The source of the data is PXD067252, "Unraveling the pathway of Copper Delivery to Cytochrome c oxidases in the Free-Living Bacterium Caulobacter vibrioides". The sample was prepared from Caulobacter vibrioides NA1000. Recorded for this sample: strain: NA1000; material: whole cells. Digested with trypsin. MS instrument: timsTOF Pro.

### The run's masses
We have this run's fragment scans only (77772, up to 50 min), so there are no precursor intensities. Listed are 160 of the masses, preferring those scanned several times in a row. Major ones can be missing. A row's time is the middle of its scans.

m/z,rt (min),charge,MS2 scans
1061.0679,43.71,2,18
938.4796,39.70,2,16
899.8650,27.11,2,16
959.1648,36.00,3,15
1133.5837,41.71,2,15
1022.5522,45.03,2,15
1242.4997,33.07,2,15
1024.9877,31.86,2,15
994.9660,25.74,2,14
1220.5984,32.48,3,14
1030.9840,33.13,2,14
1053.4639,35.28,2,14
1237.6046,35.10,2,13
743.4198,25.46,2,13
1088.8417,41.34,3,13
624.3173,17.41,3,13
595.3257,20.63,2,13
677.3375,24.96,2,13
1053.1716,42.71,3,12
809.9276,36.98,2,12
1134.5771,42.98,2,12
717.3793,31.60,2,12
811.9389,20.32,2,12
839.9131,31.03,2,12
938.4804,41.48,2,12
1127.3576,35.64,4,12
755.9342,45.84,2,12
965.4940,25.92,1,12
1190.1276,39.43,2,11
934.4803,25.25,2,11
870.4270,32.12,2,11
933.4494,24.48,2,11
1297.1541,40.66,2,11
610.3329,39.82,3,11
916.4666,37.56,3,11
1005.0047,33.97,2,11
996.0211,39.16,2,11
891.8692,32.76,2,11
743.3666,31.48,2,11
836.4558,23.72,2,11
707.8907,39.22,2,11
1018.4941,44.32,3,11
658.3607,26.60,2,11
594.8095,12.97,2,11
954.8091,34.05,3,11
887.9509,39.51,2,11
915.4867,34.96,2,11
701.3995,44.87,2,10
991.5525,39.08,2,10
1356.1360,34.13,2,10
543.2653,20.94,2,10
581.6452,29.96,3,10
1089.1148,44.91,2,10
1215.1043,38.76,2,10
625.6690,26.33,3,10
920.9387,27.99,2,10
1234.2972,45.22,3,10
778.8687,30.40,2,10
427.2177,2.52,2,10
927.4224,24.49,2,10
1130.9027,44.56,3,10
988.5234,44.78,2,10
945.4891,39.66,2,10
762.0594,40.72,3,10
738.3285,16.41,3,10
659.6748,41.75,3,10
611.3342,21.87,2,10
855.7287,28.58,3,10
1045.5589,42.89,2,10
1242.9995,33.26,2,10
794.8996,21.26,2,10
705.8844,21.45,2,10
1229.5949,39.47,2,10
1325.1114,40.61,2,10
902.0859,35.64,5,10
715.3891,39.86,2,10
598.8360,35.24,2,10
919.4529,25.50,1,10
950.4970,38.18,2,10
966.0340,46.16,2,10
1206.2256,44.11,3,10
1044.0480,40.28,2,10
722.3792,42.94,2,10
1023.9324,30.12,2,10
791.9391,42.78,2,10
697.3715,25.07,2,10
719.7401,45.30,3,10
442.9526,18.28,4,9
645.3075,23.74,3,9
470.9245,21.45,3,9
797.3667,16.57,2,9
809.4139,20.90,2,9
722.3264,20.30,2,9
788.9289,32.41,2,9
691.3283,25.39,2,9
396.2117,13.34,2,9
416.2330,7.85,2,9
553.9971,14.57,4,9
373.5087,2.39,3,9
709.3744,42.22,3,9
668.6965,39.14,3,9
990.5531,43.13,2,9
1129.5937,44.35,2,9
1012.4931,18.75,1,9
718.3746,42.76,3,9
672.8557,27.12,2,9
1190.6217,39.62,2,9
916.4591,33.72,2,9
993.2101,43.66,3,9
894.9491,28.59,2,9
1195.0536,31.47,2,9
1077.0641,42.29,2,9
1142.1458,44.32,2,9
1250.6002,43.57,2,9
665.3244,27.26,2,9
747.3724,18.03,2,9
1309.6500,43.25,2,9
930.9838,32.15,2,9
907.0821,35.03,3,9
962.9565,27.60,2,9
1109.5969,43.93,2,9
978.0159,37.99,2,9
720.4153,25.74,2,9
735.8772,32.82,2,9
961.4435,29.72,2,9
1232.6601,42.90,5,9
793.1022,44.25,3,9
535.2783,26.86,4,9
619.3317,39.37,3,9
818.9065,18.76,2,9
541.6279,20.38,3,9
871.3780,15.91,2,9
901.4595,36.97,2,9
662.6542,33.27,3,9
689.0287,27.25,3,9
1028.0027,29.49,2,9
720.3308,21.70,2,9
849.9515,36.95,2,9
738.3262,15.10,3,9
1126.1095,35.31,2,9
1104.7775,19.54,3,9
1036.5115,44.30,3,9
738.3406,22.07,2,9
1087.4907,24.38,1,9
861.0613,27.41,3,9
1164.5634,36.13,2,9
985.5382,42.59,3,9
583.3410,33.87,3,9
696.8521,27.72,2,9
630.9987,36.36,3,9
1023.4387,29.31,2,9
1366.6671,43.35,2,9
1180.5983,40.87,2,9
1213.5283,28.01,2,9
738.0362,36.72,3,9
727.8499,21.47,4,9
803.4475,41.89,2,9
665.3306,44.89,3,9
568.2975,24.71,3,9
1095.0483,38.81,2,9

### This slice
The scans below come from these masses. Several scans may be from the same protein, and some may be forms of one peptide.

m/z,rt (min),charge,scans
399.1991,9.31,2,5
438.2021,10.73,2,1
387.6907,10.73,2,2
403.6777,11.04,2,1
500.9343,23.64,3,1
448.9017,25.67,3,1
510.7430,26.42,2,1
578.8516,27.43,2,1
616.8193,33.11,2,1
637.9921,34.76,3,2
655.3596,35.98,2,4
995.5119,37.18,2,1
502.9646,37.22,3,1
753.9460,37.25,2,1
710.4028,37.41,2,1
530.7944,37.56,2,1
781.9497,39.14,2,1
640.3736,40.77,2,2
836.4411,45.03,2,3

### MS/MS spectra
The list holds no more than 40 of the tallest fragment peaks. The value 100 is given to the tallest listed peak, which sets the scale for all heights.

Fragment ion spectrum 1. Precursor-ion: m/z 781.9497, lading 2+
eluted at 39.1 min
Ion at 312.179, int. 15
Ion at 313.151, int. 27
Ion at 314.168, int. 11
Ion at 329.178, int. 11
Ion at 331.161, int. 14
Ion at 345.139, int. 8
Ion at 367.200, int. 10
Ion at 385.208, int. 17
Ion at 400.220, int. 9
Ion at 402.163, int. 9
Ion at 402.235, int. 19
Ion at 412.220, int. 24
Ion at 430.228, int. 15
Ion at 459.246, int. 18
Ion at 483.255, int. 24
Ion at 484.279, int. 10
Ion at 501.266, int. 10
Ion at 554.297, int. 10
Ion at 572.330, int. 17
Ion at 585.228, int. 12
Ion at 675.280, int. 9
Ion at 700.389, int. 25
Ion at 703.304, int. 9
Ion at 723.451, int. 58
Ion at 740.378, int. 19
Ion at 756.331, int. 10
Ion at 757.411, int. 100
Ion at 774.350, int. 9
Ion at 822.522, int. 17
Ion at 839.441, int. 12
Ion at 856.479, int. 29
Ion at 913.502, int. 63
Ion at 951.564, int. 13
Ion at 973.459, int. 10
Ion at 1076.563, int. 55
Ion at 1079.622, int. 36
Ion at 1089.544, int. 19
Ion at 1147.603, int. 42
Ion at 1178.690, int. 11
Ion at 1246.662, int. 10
Labelled peaks: 723.451 is y7, 822.522 is y8, 951.564 is y9, 1079.622 is y11, 1178.690 is y12, 314.168 is b3, 385.208 is b4, 484.279 is b5, 367.200 is b4-H2O
Best candidate: EALAVGAEVPGPAIIR [90%]
Source protein: N-methylhydantoinase HyuB (CCNA_02454, A0A0H3C9T9)

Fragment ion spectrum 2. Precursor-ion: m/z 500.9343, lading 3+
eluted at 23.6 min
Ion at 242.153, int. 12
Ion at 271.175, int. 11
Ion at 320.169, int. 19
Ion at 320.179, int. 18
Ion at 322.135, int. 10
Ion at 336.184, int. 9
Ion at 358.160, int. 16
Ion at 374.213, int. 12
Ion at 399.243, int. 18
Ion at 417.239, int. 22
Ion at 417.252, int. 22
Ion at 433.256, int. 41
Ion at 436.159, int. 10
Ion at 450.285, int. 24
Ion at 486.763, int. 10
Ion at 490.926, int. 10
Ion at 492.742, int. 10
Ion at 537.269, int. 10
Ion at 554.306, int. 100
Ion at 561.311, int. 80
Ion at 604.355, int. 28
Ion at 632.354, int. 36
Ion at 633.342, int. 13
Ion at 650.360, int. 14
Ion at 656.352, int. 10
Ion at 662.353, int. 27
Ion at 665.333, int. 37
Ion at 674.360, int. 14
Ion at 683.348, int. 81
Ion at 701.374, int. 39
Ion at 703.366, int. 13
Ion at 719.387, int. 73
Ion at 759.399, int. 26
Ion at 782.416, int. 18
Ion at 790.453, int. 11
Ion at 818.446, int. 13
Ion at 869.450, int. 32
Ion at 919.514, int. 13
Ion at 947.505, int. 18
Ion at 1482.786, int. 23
Labelled peaks: 417.239 is y3, 554.306 is y4, 683.348 is y5, 782.416 is y6, 869.450 is y7, 320.169 is b2, 433.256 is b3, 561.311 is b4, 632.354 is b5, 719.387 is b6, 818.446 is b7, 947.505 is b8, 271.175 is y2-NH3, 399.243 is y3-H2O, 537.269 is y4-NH3, 665.333 is y5-H2O, 701.374 is b6-H2O, 604.355 is a5, 790.453 is a7
Best candidate: RYLQASVEHELR [99%]
Source protein: Methyltransferase (CCNA_01056, A0A0H3C6D5)

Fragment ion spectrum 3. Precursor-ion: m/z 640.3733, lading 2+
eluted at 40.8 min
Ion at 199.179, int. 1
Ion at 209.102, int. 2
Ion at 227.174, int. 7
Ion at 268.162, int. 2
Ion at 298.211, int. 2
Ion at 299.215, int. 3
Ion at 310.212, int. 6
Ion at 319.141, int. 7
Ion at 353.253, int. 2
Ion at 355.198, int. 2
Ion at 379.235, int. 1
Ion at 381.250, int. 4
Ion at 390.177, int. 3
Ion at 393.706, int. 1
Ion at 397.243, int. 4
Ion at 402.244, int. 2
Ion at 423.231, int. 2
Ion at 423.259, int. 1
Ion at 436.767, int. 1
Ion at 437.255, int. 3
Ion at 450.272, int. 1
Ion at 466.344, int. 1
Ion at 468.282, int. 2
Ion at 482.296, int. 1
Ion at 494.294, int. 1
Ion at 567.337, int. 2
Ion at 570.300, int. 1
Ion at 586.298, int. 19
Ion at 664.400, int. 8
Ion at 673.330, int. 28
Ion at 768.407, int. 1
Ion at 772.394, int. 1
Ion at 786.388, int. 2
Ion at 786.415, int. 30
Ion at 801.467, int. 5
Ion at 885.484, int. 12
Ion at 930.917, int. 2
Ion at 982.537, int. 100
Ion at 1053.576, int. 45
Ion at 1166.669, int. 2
Labelled peaks: 319.141 is y2, 390.177 is y3, 586.298 is y5, 673.330 is y6, 786.415 is y7, 393.706 is y7++, 885.484 is y8, 982.537 is y9, 1053.576 is y10, 1166.669 is y11, 227.174 is b2, 298.211 is b3, 768.407 is y7-H2O, 199.179 is a2, 209.102 is int. AH, 310.212 is int. PVL, 355.198 is int. SPVA, 381.250 is int. LAPV, 397.243 is int. PVLS, 494.294 is int. PVLSP
Best candidate: LLAPVLSPVAHY [99%]
Source protein: Methyltransferase (CCNA_01056, A0A0H3C6D5)

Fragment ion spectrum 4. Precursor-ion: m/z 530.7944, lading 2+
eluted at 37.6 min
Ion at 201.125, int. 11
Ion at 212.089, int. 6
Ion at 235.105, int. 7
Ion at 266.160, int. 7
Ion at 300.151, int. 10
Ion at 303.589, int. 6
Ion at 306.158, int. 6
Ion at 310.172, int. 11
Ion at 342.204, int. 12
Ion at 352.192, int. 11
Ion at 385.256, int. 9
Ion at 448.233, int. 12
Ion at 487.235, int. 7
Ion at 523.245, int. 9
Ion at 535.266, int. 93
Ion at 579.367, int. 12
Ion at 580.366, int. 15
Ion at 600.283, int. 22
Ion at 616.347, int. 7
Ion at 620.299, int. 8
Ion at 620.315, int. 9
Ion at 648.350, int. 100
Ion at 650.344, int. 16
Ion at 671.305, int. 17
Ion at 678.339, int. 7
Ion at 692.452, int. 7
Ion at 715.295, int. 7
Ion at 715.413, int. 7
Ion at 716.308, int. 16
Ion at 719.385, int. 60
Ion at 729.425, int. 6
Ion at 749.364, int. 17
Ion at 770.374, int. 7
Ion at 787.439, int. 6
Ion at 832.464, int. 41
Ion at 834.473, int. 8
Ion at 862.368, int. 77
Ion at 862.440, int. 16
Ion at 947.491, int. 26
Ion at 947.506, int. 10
Labelled peaks: 306.158 is y2, 448.233 is y4, 535.266 is y5, 648.350 is y6, 719.385 is y7, 832.464 is y8, 947.491 is y9, 342.204 is b3, 201.125 is a2
Best candidate: LDLAISAAMR [99%]
Source protein: Methyltransferase (CCNA_01056, A0A0H3C6D5)

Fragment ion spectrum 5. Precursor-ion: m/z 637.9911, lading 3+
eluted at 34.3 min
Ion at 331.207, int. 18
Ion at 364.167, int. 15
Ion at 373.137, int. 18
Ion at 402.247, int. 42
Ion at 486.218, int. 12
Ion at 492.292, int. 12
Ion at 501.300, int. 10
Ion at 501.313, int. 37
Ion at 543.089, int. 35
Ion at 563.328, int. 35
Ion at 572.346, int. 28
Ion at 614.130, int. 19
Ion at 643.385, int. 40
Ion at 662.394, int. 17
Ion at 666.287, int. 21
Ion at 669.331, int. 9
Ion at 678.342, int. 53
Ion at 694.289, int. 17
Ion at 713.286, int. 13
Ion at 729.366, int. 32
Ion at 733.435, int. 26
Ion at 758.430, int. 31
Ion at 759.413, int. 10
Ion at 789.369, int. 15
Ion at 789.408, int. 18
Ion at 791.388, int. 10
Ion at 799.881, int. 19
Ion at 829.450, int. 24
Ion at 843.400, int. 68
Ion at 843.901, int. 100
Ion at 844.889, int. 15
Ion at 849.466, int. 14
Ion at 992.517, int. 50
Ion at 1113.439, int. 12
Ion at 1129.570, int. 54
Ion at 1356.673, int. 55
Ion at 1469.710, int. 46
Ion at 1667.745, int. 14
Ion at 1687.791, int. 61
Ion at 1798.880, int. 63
Labelled peaks: 331.207 is y3, 402.247 is y4, 501.313 is y5, 572.346 is y6, 643.385 is y7, 758.430 is y8, 829.450 is y9, 992.517 is y10, 1129.570 is y11, 678.342 is y13++, 1469.710 is y14, 799.881 is y15++, 843.400 is y16++, 1798.880 is y17, 791.388 is b15++, 669.331 is y13-H2O++, 1667.745 is y16-H2O, 713.286 is int. PEHYAD, 843.901 is y16++ 13C
Best candidate: LLSENPEHYADAAVAGVR [99%]
Source protein: N-methylhydantoinase HyuB (CCNA_02454, A0A0H3C9T9)

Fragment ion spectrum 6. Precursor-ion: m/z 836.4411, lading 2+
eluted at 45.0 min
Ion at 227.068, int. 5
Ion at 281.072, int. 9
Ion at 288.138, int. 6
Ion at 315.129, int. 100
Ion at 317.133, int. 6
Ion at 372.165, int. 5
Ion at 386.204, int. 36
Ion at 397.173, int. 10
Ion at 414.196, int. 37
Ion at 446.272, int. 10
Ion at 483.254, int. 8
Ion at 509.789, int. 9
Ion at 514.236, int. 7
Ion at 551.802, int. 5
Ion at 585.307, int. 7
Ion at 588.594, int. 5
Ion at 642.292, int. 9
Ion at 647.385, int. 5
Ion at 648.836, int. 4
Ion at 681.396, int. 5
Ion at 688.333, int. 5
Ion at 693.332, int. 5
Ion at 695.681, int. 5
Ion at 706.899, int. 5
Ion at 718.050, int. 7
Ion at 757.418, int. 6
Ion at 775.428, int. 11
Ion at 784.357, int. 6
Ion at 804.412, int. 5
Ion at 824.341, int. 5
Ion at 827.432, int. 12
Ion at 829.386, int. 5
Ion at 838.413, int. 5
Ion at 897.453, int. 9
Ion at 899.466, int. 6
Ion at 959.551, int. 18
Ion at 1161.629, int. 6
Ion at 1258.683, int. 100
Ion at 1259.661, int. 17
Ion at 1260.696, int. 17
Labelled peaks: 446.272 is y4, 775.428 is y7, 959.551 is y9, 1161.629 is y11, 1258.683 is y12, 315.129 is b3, 414.196 is b4, 642.292 is b6, 784.357 is b8, 897.453 is b9, 757.418 is y7-H2O, 397.173 is b4-NH3, 386.204 is a4, 827.432 is parent-H2O++
Best candidate: AQDVPMAALETVASLR [99%]
Source protein: N-methylhydantoinase HyuB (CCNA_02454, A0A0H3C9T9)

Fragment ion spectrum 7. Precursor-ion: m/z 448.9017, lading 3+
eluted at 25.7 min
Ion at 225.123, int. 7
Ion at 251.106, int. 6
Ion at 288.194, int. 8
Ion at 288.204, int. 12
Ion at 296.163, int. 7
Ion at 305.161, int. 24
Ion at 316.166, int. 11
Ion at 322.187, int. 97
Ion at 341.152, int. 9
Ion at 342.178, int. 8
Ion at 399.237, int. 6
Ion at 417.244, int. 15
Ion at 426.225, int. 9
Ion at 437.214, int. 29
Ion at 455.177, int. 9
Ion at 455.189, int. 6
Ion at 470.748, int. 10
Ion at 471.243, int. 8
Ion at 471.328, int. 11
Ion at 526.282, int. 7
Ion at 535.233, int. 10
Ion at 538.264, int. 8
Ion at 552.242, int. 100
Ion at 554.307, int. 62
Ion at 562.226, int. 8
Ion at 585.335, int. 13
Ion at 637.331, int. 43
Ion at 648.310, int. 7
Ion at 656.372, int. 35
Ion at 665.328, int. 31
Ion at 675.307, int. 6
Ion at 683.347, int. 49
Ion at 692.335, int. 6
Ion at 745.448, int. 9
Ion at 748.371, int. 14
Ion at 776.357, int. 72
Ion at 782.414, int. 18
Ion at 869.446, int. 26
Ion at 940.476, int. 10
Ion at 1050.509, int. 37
Relative to scan 2, the neutral mass is about 156.10 Da lighter. Shared peaks include that scan's y3, y4, y5, y6 and y7.
Labelled peaks: 288.204 is y2, 417.244 is y3, 554.307 is y4, 683.347 is y5, 342.178 is y5++, 782.414 is y6, 869.446 is y7, 940.476 is y8, 470.748 is y8++, 399.237 is y3-H2O, 665.328 is y5-H2O, 426.225 is y7-H2O++
Best candidate: YLQASVEHELR [99%]
Source protein: Methyltransferase (CCNA_01056, A0A0H3C6D5)

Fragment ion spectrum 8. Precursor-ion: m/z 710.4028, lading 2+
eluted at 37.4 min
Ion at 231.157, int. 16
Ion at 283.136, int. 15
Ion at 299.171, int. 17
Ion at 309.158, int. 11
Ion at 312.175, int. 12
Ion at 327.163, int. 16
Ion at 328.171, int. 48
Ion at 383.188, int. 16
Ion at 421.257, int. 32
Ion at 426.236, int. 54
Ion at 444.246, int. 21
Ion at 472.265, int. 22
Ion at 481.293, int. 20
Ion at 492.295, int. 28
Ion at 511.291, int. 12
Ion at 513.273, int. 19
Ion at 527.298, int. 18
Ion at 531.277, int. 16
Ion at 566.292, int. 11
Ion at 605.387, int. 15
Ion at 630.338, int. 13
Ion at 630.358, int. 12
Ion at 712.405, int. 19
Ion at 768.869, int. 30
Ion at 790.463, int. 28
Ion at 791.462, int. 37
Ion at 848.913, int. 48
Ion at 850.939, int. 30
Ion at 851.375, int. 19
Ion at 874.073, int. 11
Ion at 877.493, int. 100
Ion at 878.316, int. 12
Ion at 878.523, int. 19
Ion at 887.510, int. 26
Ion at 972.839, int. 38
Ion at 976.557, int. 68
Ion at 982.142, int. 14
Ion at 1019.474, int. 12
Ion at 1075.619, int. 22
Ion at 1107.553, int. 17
Labelled peaks: 421.257 is y3, 492.295 is y4, 605.387 is y5, 790.463 is y7, 877.493 is y8, 976.557 is y9, 1075.619 is y10, 444.246 is b5, 630.338 is b7, 630.358 is y12-H2O++, 327.163 is b4-H2O, 426.236 is b5-H2O, 299.171 is int. ANI
Best candidate: AATTVVSANIAFVR [99%]
Source protein: Methyltransferase (CCNA_01056, A0A0H3C6D5)

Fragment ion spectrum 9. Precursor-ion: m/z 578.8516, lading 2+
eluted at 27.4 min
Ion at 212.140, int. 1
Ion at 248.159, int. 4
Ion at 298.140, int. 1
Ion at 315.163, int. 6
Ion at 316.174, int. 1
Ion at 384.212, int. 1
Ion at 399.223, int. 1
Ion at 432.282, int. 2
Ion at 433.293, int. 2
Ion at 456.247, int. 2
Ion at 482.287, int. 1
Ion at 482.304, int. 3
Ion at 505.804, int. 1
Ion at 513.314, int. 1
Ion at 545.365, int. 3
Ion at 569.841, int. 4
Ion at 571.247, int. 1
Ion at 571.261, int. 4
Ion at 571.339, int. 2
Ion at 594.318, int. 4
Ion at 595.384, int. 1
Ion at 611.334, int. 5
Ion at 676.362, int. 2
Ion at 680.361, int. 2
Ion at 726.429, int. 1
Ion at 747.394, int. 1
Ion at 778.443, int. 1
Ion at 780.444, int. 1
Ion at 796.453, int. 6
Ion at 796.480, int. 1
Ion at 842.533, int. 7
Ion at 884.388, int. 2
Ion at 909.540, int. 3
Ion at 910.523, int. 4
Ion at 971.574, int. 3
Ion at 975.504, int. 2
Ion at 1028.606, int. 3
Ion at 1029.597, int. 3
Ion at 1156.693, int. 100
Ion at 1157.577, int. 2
Labelled peaks: 248.159 is y2, 432.282 is y4, 545.365 is y5, 842.533 is y8, 971.574 is y9, 1028.606 is y10, 315.163 is b3, 796.453 is b8, 909.540 is b9, 505.804 is b10++, 298.140 is b3-NH3, 594.318 is b6-H2O, 778.443 is b8-H2O, 569.841 is parent-H2O++, 1156.693 is parent, 595.384 is int. PTVLAI
Best candidate: KGEPTVLAITK [99%]
Source protein: N-methylhydantoinase HyuB (CCNA_02454, A0A0H3C9T9)

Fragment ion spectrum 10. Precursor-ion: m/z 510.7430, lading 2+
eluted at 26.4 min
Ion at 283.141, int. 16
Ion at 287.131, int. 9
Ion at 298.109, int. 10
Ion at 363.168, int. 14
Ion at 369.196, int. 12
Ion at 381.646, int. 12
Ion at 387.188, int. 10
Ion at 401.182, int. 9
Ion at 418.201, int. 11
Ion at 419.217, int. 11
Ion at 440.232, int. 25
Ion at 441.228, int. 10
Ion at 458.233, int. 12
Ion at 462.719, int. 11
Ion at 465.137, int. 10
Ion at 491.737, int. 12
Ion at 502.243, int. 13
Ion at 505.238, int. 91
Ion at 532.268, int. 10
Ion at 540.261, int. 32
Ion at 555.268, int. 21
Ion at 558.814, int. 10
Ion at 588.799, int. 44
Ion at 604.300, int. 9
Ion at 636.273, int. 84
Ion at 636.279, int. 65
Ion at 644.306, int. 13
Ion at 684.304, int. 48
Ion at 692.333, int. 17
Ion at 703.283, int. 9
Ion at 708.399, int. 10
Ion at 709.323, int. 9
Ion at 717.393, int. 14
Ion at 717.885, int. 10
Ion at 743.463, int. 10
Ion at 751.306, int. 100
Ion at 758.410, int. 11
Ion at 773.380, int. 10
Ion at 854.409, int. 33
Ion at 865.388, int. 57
Labelled peaks: 418.201 is y4, 505.238 is y5, 636.279 is y6, 751.306 is y7, 287.131 is y2-NH3, 401.182 is y4-NH3
Best candidate: GVLDMSGGER [90%]
Source protein: FepC-type transporter protein (CCNA_01251, A0A0H3C7H8)

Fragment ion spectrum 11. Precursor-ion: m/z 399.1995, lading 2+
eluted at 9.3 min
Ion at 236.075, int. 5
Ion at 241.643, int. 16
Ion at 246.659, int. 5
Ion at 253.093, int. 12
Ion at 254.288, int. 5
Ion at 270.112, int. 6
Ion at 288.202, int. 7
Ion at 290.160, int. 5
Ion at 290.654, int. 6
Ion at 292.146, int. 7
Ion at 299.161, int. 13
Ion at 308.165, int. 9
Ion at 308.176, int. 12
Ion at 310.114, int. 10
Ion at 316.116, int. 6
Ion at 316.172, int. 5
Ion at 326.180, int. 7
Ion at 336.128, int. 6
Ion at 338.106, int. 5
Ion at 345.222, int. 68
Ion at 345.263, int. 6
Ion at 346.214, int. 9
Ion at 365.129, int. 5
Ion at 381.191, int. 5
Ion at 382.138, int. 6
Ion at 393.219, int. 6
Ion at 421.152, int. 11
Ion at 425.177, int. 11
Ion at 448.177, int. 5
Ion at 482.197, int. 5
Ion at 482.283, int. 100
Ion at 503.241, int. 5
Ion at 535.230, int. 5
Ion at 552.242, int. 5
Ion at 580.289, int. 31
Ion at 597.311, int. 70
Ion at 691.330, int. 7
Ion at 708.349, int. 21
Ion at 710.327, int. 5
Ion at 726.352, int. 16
Labelled peaks: 288.202 is y2, 345.222 is y3, 482.283 is y4, 241.643 is y4++, 597.311 is y5, 299.161 is y5++, 726.352 is y6, 316.116 is b3, 580.289 is y5-NH3, 708.349 is y6-H2O, 253.093 is int. DH, 310.114 is int. DHG, 382.138 is int. EDH
Best candidate: AEDHGIR [99%]
Source protein: Methyltransferase (CCNA_01056, A0A0H3C6D5)

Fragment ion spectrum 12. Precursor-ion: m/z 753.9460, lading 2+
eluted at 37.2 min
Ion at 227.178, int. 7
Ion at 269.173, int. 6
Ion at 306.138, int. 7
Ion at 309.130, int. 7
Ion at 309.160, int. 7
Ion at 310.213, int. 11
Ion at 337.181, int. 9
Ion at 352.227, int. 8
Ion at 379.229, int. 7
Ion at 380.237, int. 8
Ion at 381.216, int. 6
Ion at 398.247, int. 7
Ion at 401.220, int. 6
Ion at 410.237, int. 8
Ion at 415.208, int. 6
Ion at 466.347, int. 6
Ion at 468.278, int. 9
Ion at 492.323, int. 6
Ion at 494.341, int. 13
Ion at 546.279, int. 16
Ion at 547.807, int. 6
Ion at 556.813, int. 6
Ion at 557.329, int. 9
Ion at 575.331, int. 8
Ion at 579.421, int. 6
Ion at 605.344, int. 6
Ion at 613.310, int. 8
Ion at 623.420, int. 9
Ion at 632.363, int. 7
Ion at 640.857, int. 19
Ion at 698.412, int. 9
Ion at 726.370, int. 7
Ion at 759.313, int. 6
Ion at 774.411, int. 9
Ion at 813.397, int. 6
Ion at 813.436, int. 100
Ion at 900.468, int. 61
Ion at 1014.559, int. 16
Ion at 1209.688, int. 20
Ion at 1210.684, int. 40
Against scan 3, this peptide measures about 227.15 Da heavier. Shared peaks include scan 3's b2. Shifted by that mass: scan 3's y2 to 546.279 (y4 here), y5 to 813.436 (y7 here), y6 to 900.468 (y8 here), y9 to 1209.688 (y11 here).
Labelled peaks: 546.279 is y4, 813.436 is y7, 900.468 is y8, 556.813 is y10++, 1209.688 is y11, 605.344 is y11++, 640.857 is y12++, 227.178 is b2, 494.341 is b5, 547.807 is y10-H2O++, 310.213 is int. PVL
Best candidate: LLAPVLSPVAHYAR [99%]
Source protein: Methyltransferase (CCNA_01056, A0A0H3C6D5)

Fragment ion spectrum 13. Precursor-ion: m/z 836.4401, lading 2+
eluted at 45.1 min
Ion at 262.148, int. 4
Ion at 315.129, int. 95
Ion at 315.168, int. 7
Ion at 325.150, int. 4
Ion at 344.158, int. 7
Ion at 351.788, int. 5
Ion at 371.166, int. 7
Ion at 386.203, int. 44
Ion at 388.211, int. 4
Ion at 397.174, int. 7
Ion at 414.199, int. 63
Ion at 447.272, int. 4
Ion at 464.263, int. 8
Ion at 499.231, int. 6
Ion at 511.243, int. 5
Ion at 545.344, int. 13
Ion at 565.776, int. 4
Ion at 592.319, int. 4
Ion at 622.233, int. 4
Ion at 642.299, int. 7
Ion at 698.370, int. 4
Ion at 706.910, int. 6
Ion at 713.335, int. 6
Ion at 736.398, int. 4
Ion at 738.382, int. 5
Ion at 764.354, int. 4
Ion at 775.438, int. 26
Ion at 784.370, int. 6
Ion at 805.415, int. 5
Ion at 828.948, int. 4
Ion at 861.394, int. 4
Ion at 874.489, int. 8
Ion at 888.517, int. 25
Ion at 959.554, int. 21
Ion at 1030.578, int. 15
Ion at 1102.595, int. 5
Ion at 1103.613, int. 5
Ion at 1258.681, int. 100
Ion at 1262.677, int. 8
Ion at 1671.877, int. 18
The same precursor as scan 6 and at about the same time. Shared peaks include scan 6's b3, b4, b6, b8, y7, y9 and y12.
Labelled peaks: 545.344 is y5, 775.438 is y7, 888.517 is y8, 959.554 is y9, 1030.578 is y10, 1258.681 is y12, 315.129 is b3, 414.199 is b4, 511.243 is b5, 642.299 is b6, 713.335 is b7, 784.370 is b8, 397.174 is b4-NH3, 386.203 is a4, 1671.877 is parent
Best candidate: AQDVPMAALETVASLR [99%]
Source protein: N-methylhydantoinase HyuB (CCNA_02454, A0A0H3C9T9)

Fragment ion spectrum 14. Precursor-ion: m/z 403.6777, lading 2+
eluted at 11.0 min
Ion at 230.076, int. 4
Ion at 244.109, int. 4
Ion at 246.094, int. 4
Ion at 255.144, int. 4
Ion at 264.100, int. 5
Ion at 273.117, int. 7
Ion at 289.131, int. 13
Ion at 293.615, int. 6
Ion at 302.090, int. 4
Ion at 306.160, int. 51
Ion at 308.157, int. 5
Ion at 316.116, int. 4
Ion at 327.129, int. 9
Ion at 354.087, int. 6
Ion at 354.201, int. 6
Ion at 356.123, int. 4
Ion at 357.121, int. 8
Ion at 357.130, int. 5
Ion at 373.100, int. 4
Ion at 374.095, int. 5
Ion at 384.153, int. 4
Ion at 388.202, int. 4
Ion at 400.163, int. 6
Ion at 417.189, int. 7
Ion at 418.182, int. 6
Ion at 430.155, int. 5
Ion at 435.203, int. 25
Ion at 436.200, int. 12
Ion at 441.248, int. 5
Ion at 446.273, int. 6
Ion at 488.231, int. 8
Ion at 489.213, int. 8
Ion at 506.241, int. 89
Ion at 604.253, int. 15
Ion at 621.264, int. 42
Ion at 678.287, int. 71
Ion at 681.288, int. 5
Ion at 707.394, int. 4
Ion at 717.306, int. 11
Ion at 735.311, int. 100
Labelled peaks: 306.160 is y2, 435.203 is y3, 506.241 is y4, 621.264 is y5, 678.287 is y6, 735.311 is y7, 289.131 is y2-NH3, 417.189 is y3-H2O, 488.231 is y4-H2O, 489.213 is y4-NH3, 717.306 is y7-H2O, 230.076 is int. GGD, 316.116 is int. DAE
Best candidate: AGGDAEMR [99%]
Source protein: Methyltransferase (CCNA_01056, A0A0H3C6D5)

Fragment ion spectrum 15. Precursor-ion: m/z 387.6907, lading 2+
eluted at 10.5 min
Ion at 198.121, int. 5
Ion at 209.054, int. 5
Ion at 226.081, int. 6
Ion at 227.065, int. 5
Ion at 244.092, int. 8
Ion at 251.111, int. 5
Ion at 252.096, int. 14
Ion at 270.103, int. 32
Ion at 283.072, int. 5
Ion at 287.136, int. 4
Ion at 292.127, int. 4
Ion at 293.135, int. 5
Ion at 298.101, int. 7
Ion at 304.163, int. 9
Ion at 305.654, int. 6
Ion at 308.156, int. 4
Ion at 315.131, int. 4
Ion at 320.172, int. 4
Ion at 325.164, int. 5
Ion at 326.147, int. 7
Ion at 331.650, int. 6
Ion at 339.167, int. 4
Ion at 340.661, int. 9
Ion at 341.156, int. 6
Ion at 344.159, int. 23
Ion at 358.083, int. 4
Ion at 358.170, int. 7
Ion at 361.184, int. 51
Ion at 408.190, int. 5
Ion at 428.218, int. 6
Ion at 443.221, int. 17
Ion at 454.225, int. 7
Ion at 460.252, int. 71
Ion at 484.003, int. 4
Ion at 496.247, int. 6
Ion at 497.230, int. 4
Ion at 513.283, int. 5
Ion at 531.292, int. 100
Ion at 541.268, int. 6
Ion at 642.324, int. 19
Labelled peaks: 304.163 is y2, 361.184 is y3, 460.252 is y4, 531.292 is y5, 244.092 is b2, 315.131 is b3, 344.159 is y3-NH3, 443.221 is y4-NH3, 513.283 is y5-H2O, 642.324 is y6-NH3, 226.081 is b2-H2O, 227.065 is b2-NH3, 298.101 is b3-NH3, 287.136 is a3
Best candidate: DQAVGER [98%]
Source protein: Methyltransferase (CCNA_01056, A0A0H3C6D5)

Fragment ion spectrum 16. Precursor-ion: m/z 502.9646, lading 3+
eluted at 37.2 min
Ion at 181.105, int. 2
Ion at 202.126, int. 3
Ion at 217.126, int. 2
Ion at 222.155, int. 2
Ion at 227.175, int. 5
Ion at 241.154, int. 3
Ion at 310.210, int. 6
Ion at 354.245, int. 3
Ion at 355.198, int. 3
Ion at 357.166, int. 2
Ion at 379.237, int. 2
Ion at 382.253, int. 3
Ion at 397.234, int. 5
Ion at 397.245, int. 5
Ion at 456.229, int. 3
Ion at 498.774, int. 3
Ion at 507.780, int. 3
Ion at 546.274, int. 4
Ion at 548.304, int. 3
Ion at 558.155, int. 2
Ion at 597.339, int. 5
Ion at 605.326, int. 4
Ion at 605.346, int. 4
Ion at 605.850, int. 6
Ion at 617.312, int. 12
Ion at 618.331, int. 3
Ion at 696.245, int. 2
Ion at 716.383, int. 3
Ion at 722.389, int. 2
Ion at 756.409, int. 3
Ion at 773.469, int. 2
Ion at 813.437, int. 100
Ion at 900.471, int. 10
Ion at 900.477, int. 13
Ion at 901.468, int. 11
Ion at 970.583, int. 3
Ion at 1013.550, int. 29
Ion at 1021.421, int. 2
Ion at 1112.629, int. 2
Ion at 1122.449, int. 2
Same neutral mass as scan 12, in a different charge state and at about the same time. The peaks in common include scan 12's b2, y4, y7, y8 and y11++.
Labelled peaks: 546.274 is y4, 617.312 is y5, 716.383 is y6, 813.437 is y7, 900.471 is y8, 1013.550 is y9, 1112.629 is y10, 605.346 is y11++, 227.175 is b2, 498.774 is y9-NH3++, 548.304 is y10-NH3++, 310.210 is int. PVL, 355.198 is int. SPVA, 397.245 is int. PVLS, 605.850 is y11++ 13C, 901.468 is y8 13C
Best candidate: LLAPVLSPVAHYAR [99%]
Source protein: Methyltransferase (CCNA_01056, A0A0H3C6D5)

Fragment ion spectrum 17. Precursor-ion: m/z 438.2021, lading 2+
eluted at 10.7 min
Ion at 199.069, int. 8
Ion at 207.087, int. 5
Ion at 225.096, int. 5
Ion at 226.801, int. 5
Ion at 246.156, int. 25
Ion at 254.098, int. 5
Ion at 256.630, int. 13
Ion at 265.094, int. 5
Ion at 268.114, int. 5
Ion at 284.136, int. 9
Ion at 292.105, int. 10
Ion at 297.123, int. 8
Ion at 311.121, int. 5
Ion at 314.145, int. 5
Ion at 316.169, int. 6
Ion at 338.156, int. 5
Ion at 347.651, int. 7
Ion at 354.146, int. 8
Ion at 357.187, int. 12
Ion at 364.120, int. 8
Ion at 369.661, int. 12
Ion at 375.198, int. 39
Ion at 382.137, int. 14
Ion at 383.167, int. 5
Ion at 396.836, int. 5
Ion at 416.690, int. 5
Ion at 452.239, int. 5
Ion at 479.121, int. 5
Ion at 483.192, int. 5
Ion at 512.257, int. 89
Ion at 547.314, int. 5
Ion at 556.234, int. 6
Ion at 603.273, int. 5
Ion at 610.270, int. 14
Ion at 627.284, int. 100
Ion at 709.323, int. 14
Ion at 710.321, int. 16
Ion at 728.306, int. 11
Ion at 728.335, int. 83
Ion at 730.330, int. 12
Labelled peaks: 246.156 is y2, 375.198 is y3, 512.257 is y4, 256.630 is y4++, 627.284 is y5, 314.145 is y5++, 728.335 is y6, 357.187 is y3-H2O, 710.321 is y6-H2O, 382.137 is int. DHE
Best candidate: FTDHEAR [99%]
Source protein: N-methylhydantoinase HyuB (CCNA_02454, A0A0H3C9T9)

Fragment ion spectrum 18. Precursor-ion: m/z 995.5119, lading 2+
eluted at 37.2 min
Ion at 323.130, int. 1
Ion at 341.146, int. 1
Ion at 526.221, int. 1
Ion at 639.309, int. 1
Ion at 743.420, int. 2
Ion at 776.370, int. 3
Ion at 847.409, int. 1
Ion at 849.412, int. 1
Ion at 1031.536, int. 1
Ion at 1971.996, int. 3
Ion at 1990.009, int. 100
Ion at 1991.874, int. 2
Labelled peaks: 743.420 is y7, 341.146 is b3, 526.221 is b5, 639.309 is b6, 776.370 is b7, 847.409 is b8, 323.130 is b3-H2O, 1990.009 is parent
Best candidate: [Gln->pyro-Glu]-QTQGQLHALSAELNAAQAR [90%]
Source protein: Methyltransferase (CCNA_01056, A0A0H3C6D5)

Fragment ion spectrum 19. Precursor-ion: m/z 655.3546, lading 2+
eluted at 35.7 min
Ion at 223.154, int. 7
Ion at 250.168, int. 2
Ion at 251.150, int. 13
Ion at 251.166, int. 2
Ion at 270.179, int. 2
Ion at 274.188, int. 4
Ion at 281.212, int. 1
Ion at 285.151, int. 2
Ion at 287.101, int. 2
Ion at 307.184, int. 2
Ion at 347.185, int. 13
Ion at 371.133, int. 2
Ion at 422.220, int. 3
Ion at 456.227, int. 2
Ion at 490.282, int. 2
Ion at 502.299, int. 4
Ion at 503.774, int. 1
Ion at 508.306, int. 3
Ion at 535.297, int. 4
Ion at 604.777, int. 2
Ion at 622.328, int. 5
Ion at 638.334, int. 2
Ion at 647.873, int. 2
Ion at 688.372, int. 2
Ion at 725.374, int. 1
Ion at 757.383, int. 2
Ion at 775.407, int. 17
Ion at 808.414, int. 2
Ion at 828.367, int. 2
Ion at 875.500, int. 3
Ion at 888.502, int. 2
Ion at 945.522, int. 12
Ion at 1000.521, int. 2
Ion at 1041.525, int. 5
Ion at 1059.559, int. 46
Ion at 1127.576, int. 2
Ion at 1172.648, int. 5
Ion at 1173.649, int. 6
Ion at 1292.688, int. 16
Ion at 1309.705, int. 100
Labelled peaks: 274.188 is y2, 502.299 is y4, 688.372 is y5, 775.407 is y6, 888.502 is y7, 945.522 is y8, 1059.559 is y9, 1172.648 is y10, 251.150 is b2, 422.220 is b4, 535.297 is b5, 622.328 is b6, 808.414 is b7, 347.185 is b3-H2O, 223.154 is a2, 1309.705 is parent, 1173.649 is y10 13C
Best candidate: HLNGLSWVEVR [99%]
Source protein: Methyltransferase (CCNA_01056, A0A0H3C6D5)

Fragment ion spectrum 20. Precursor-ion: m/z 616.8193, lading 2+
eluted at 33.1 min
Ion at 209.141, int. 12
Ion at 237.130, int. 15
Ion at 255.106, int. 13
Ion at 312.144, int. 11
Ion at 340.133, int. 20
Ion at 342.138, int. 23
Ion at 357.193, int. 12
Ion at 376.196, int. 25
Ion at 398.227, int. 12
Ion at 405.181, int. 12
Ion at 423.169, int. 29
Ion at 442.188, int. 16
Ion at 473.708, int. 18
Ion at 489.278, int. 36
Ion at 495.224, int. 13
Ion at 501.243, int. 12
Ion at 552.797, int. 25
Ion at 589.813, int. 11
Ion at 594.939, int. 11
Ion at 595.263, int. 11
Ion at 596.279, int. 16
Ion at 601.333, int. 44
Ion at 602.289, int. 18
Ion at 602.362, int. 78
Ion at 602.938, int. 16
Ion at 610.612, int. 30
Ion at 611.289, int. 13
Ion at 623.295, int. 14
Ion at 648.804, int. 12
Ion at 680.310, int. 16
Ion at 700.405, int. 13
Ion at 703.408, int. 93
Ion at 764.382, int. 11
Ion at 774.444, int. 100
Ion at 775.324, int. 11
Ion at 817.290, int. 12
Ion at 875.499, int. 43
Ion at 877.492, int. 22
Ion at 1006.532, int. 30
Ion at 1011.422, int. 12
Labelled peaks: 376.196 is y3, 489.278 is y4, 602.362 is y5, 703.408 is y6, 774.444 is y7, 875.499 is y8, 1006.532 is y9, 340.133 is b3-H2O, 405.181 is int. MTAT
Best candidate: EPMTATLLSNR [99%]
Source protein: N-methylhydantoinase HyuB (CCNA_02454, A0A0H3C9T9)

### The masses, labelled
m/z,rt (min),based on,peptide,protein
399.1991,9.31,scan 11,AEDHGIR,Methyltransferase (A0A0H3C6D5)
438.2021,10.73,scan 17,FTDHEAR,N-methylhydantoinase HyuB (A0A0H3C9T9)
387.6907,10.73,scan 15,DQAVGER,Methyltransferase (A0A0H3C6D5)
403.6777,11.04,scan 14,AGGDAEMR,Methyltransferase (A0A0H3C6D5)
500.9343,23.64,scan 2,RYLQASVEHELR,Methyltransferase (A0A0H3C6D5)
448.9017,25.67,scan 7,YLQASVEHELR,Methyltransferase (A0A0H3C6D5)
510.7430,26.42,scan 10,GVLDMSGGER,FepC-type transporter protein (A0A0H3C7H8)
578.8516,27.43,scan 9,KGEPTVLAITK,N-methylhydantoinase HyuB (A0A0H3C9T9)
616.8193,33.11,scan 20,EPMTATLLSNR,N-methylhydantoinase HyuB (A0A0H3C9T9)
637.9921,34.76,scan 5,LLSENPEHYADAAVAGVR,N-methylhydantoinase HyuB (A0A0H3C9T9)
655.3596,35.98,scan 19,HLNGLSWVEVR,Methyltransferase (A0A0H3C6D5)
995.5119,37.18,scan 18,[Gln->pyro-Glu]-QTQGQLHALSAELNAAQAR,Methyltransferase (A0A0H3C6D5)
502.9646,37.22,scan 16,LLAPVLSPVAHYAR,Methyltransferase (A0A0H3C6D5)
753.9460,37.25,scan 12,LLAPVLSPVAHYAR,Methyltransferase (A0A0H3C6D5)
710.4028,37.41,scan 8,AATTVVSANIAFVR,Methyltransferase (A0A0H3C6D5)
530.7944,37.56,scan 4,LDLAISAAMR,Methyltransferase (A0A0H3C6D5)
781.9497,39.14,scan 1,EALAVGAEVPGPAIIR,N-methylhydantoinase HyuB (A0A0H3C9T9)
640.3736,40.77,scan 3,LLAPVLSPVAHY,Methyltransferase (A0A0H3C6D5)
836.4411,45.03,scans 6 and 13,AQDVPMAALETVASLR,N-methylhydantoinase HyuB (A0A0H3C9T9)

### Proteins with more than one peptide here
- Scans 1, 5, 6, 9, 13, 17 and 20: 6 peptides of N-methylhydantoinase HyuB (CCNA_02454, A0A0H3C9T9). These scans cover residues 33-50, 77-87, 165-171, 520-535, 627-642 and 1124-1134 of its 1192 residues.
- Scans 2, 3, 4, 7, 8, 11, 12, 14, 15, 16, 18 and 19: 11 peptides of Methyltransferase (CCNA_01056, A0A0H3C6D5). These scans cover residues 6-15, 51-95, 134-140, 271-288 and 410-431 of its 435 residues.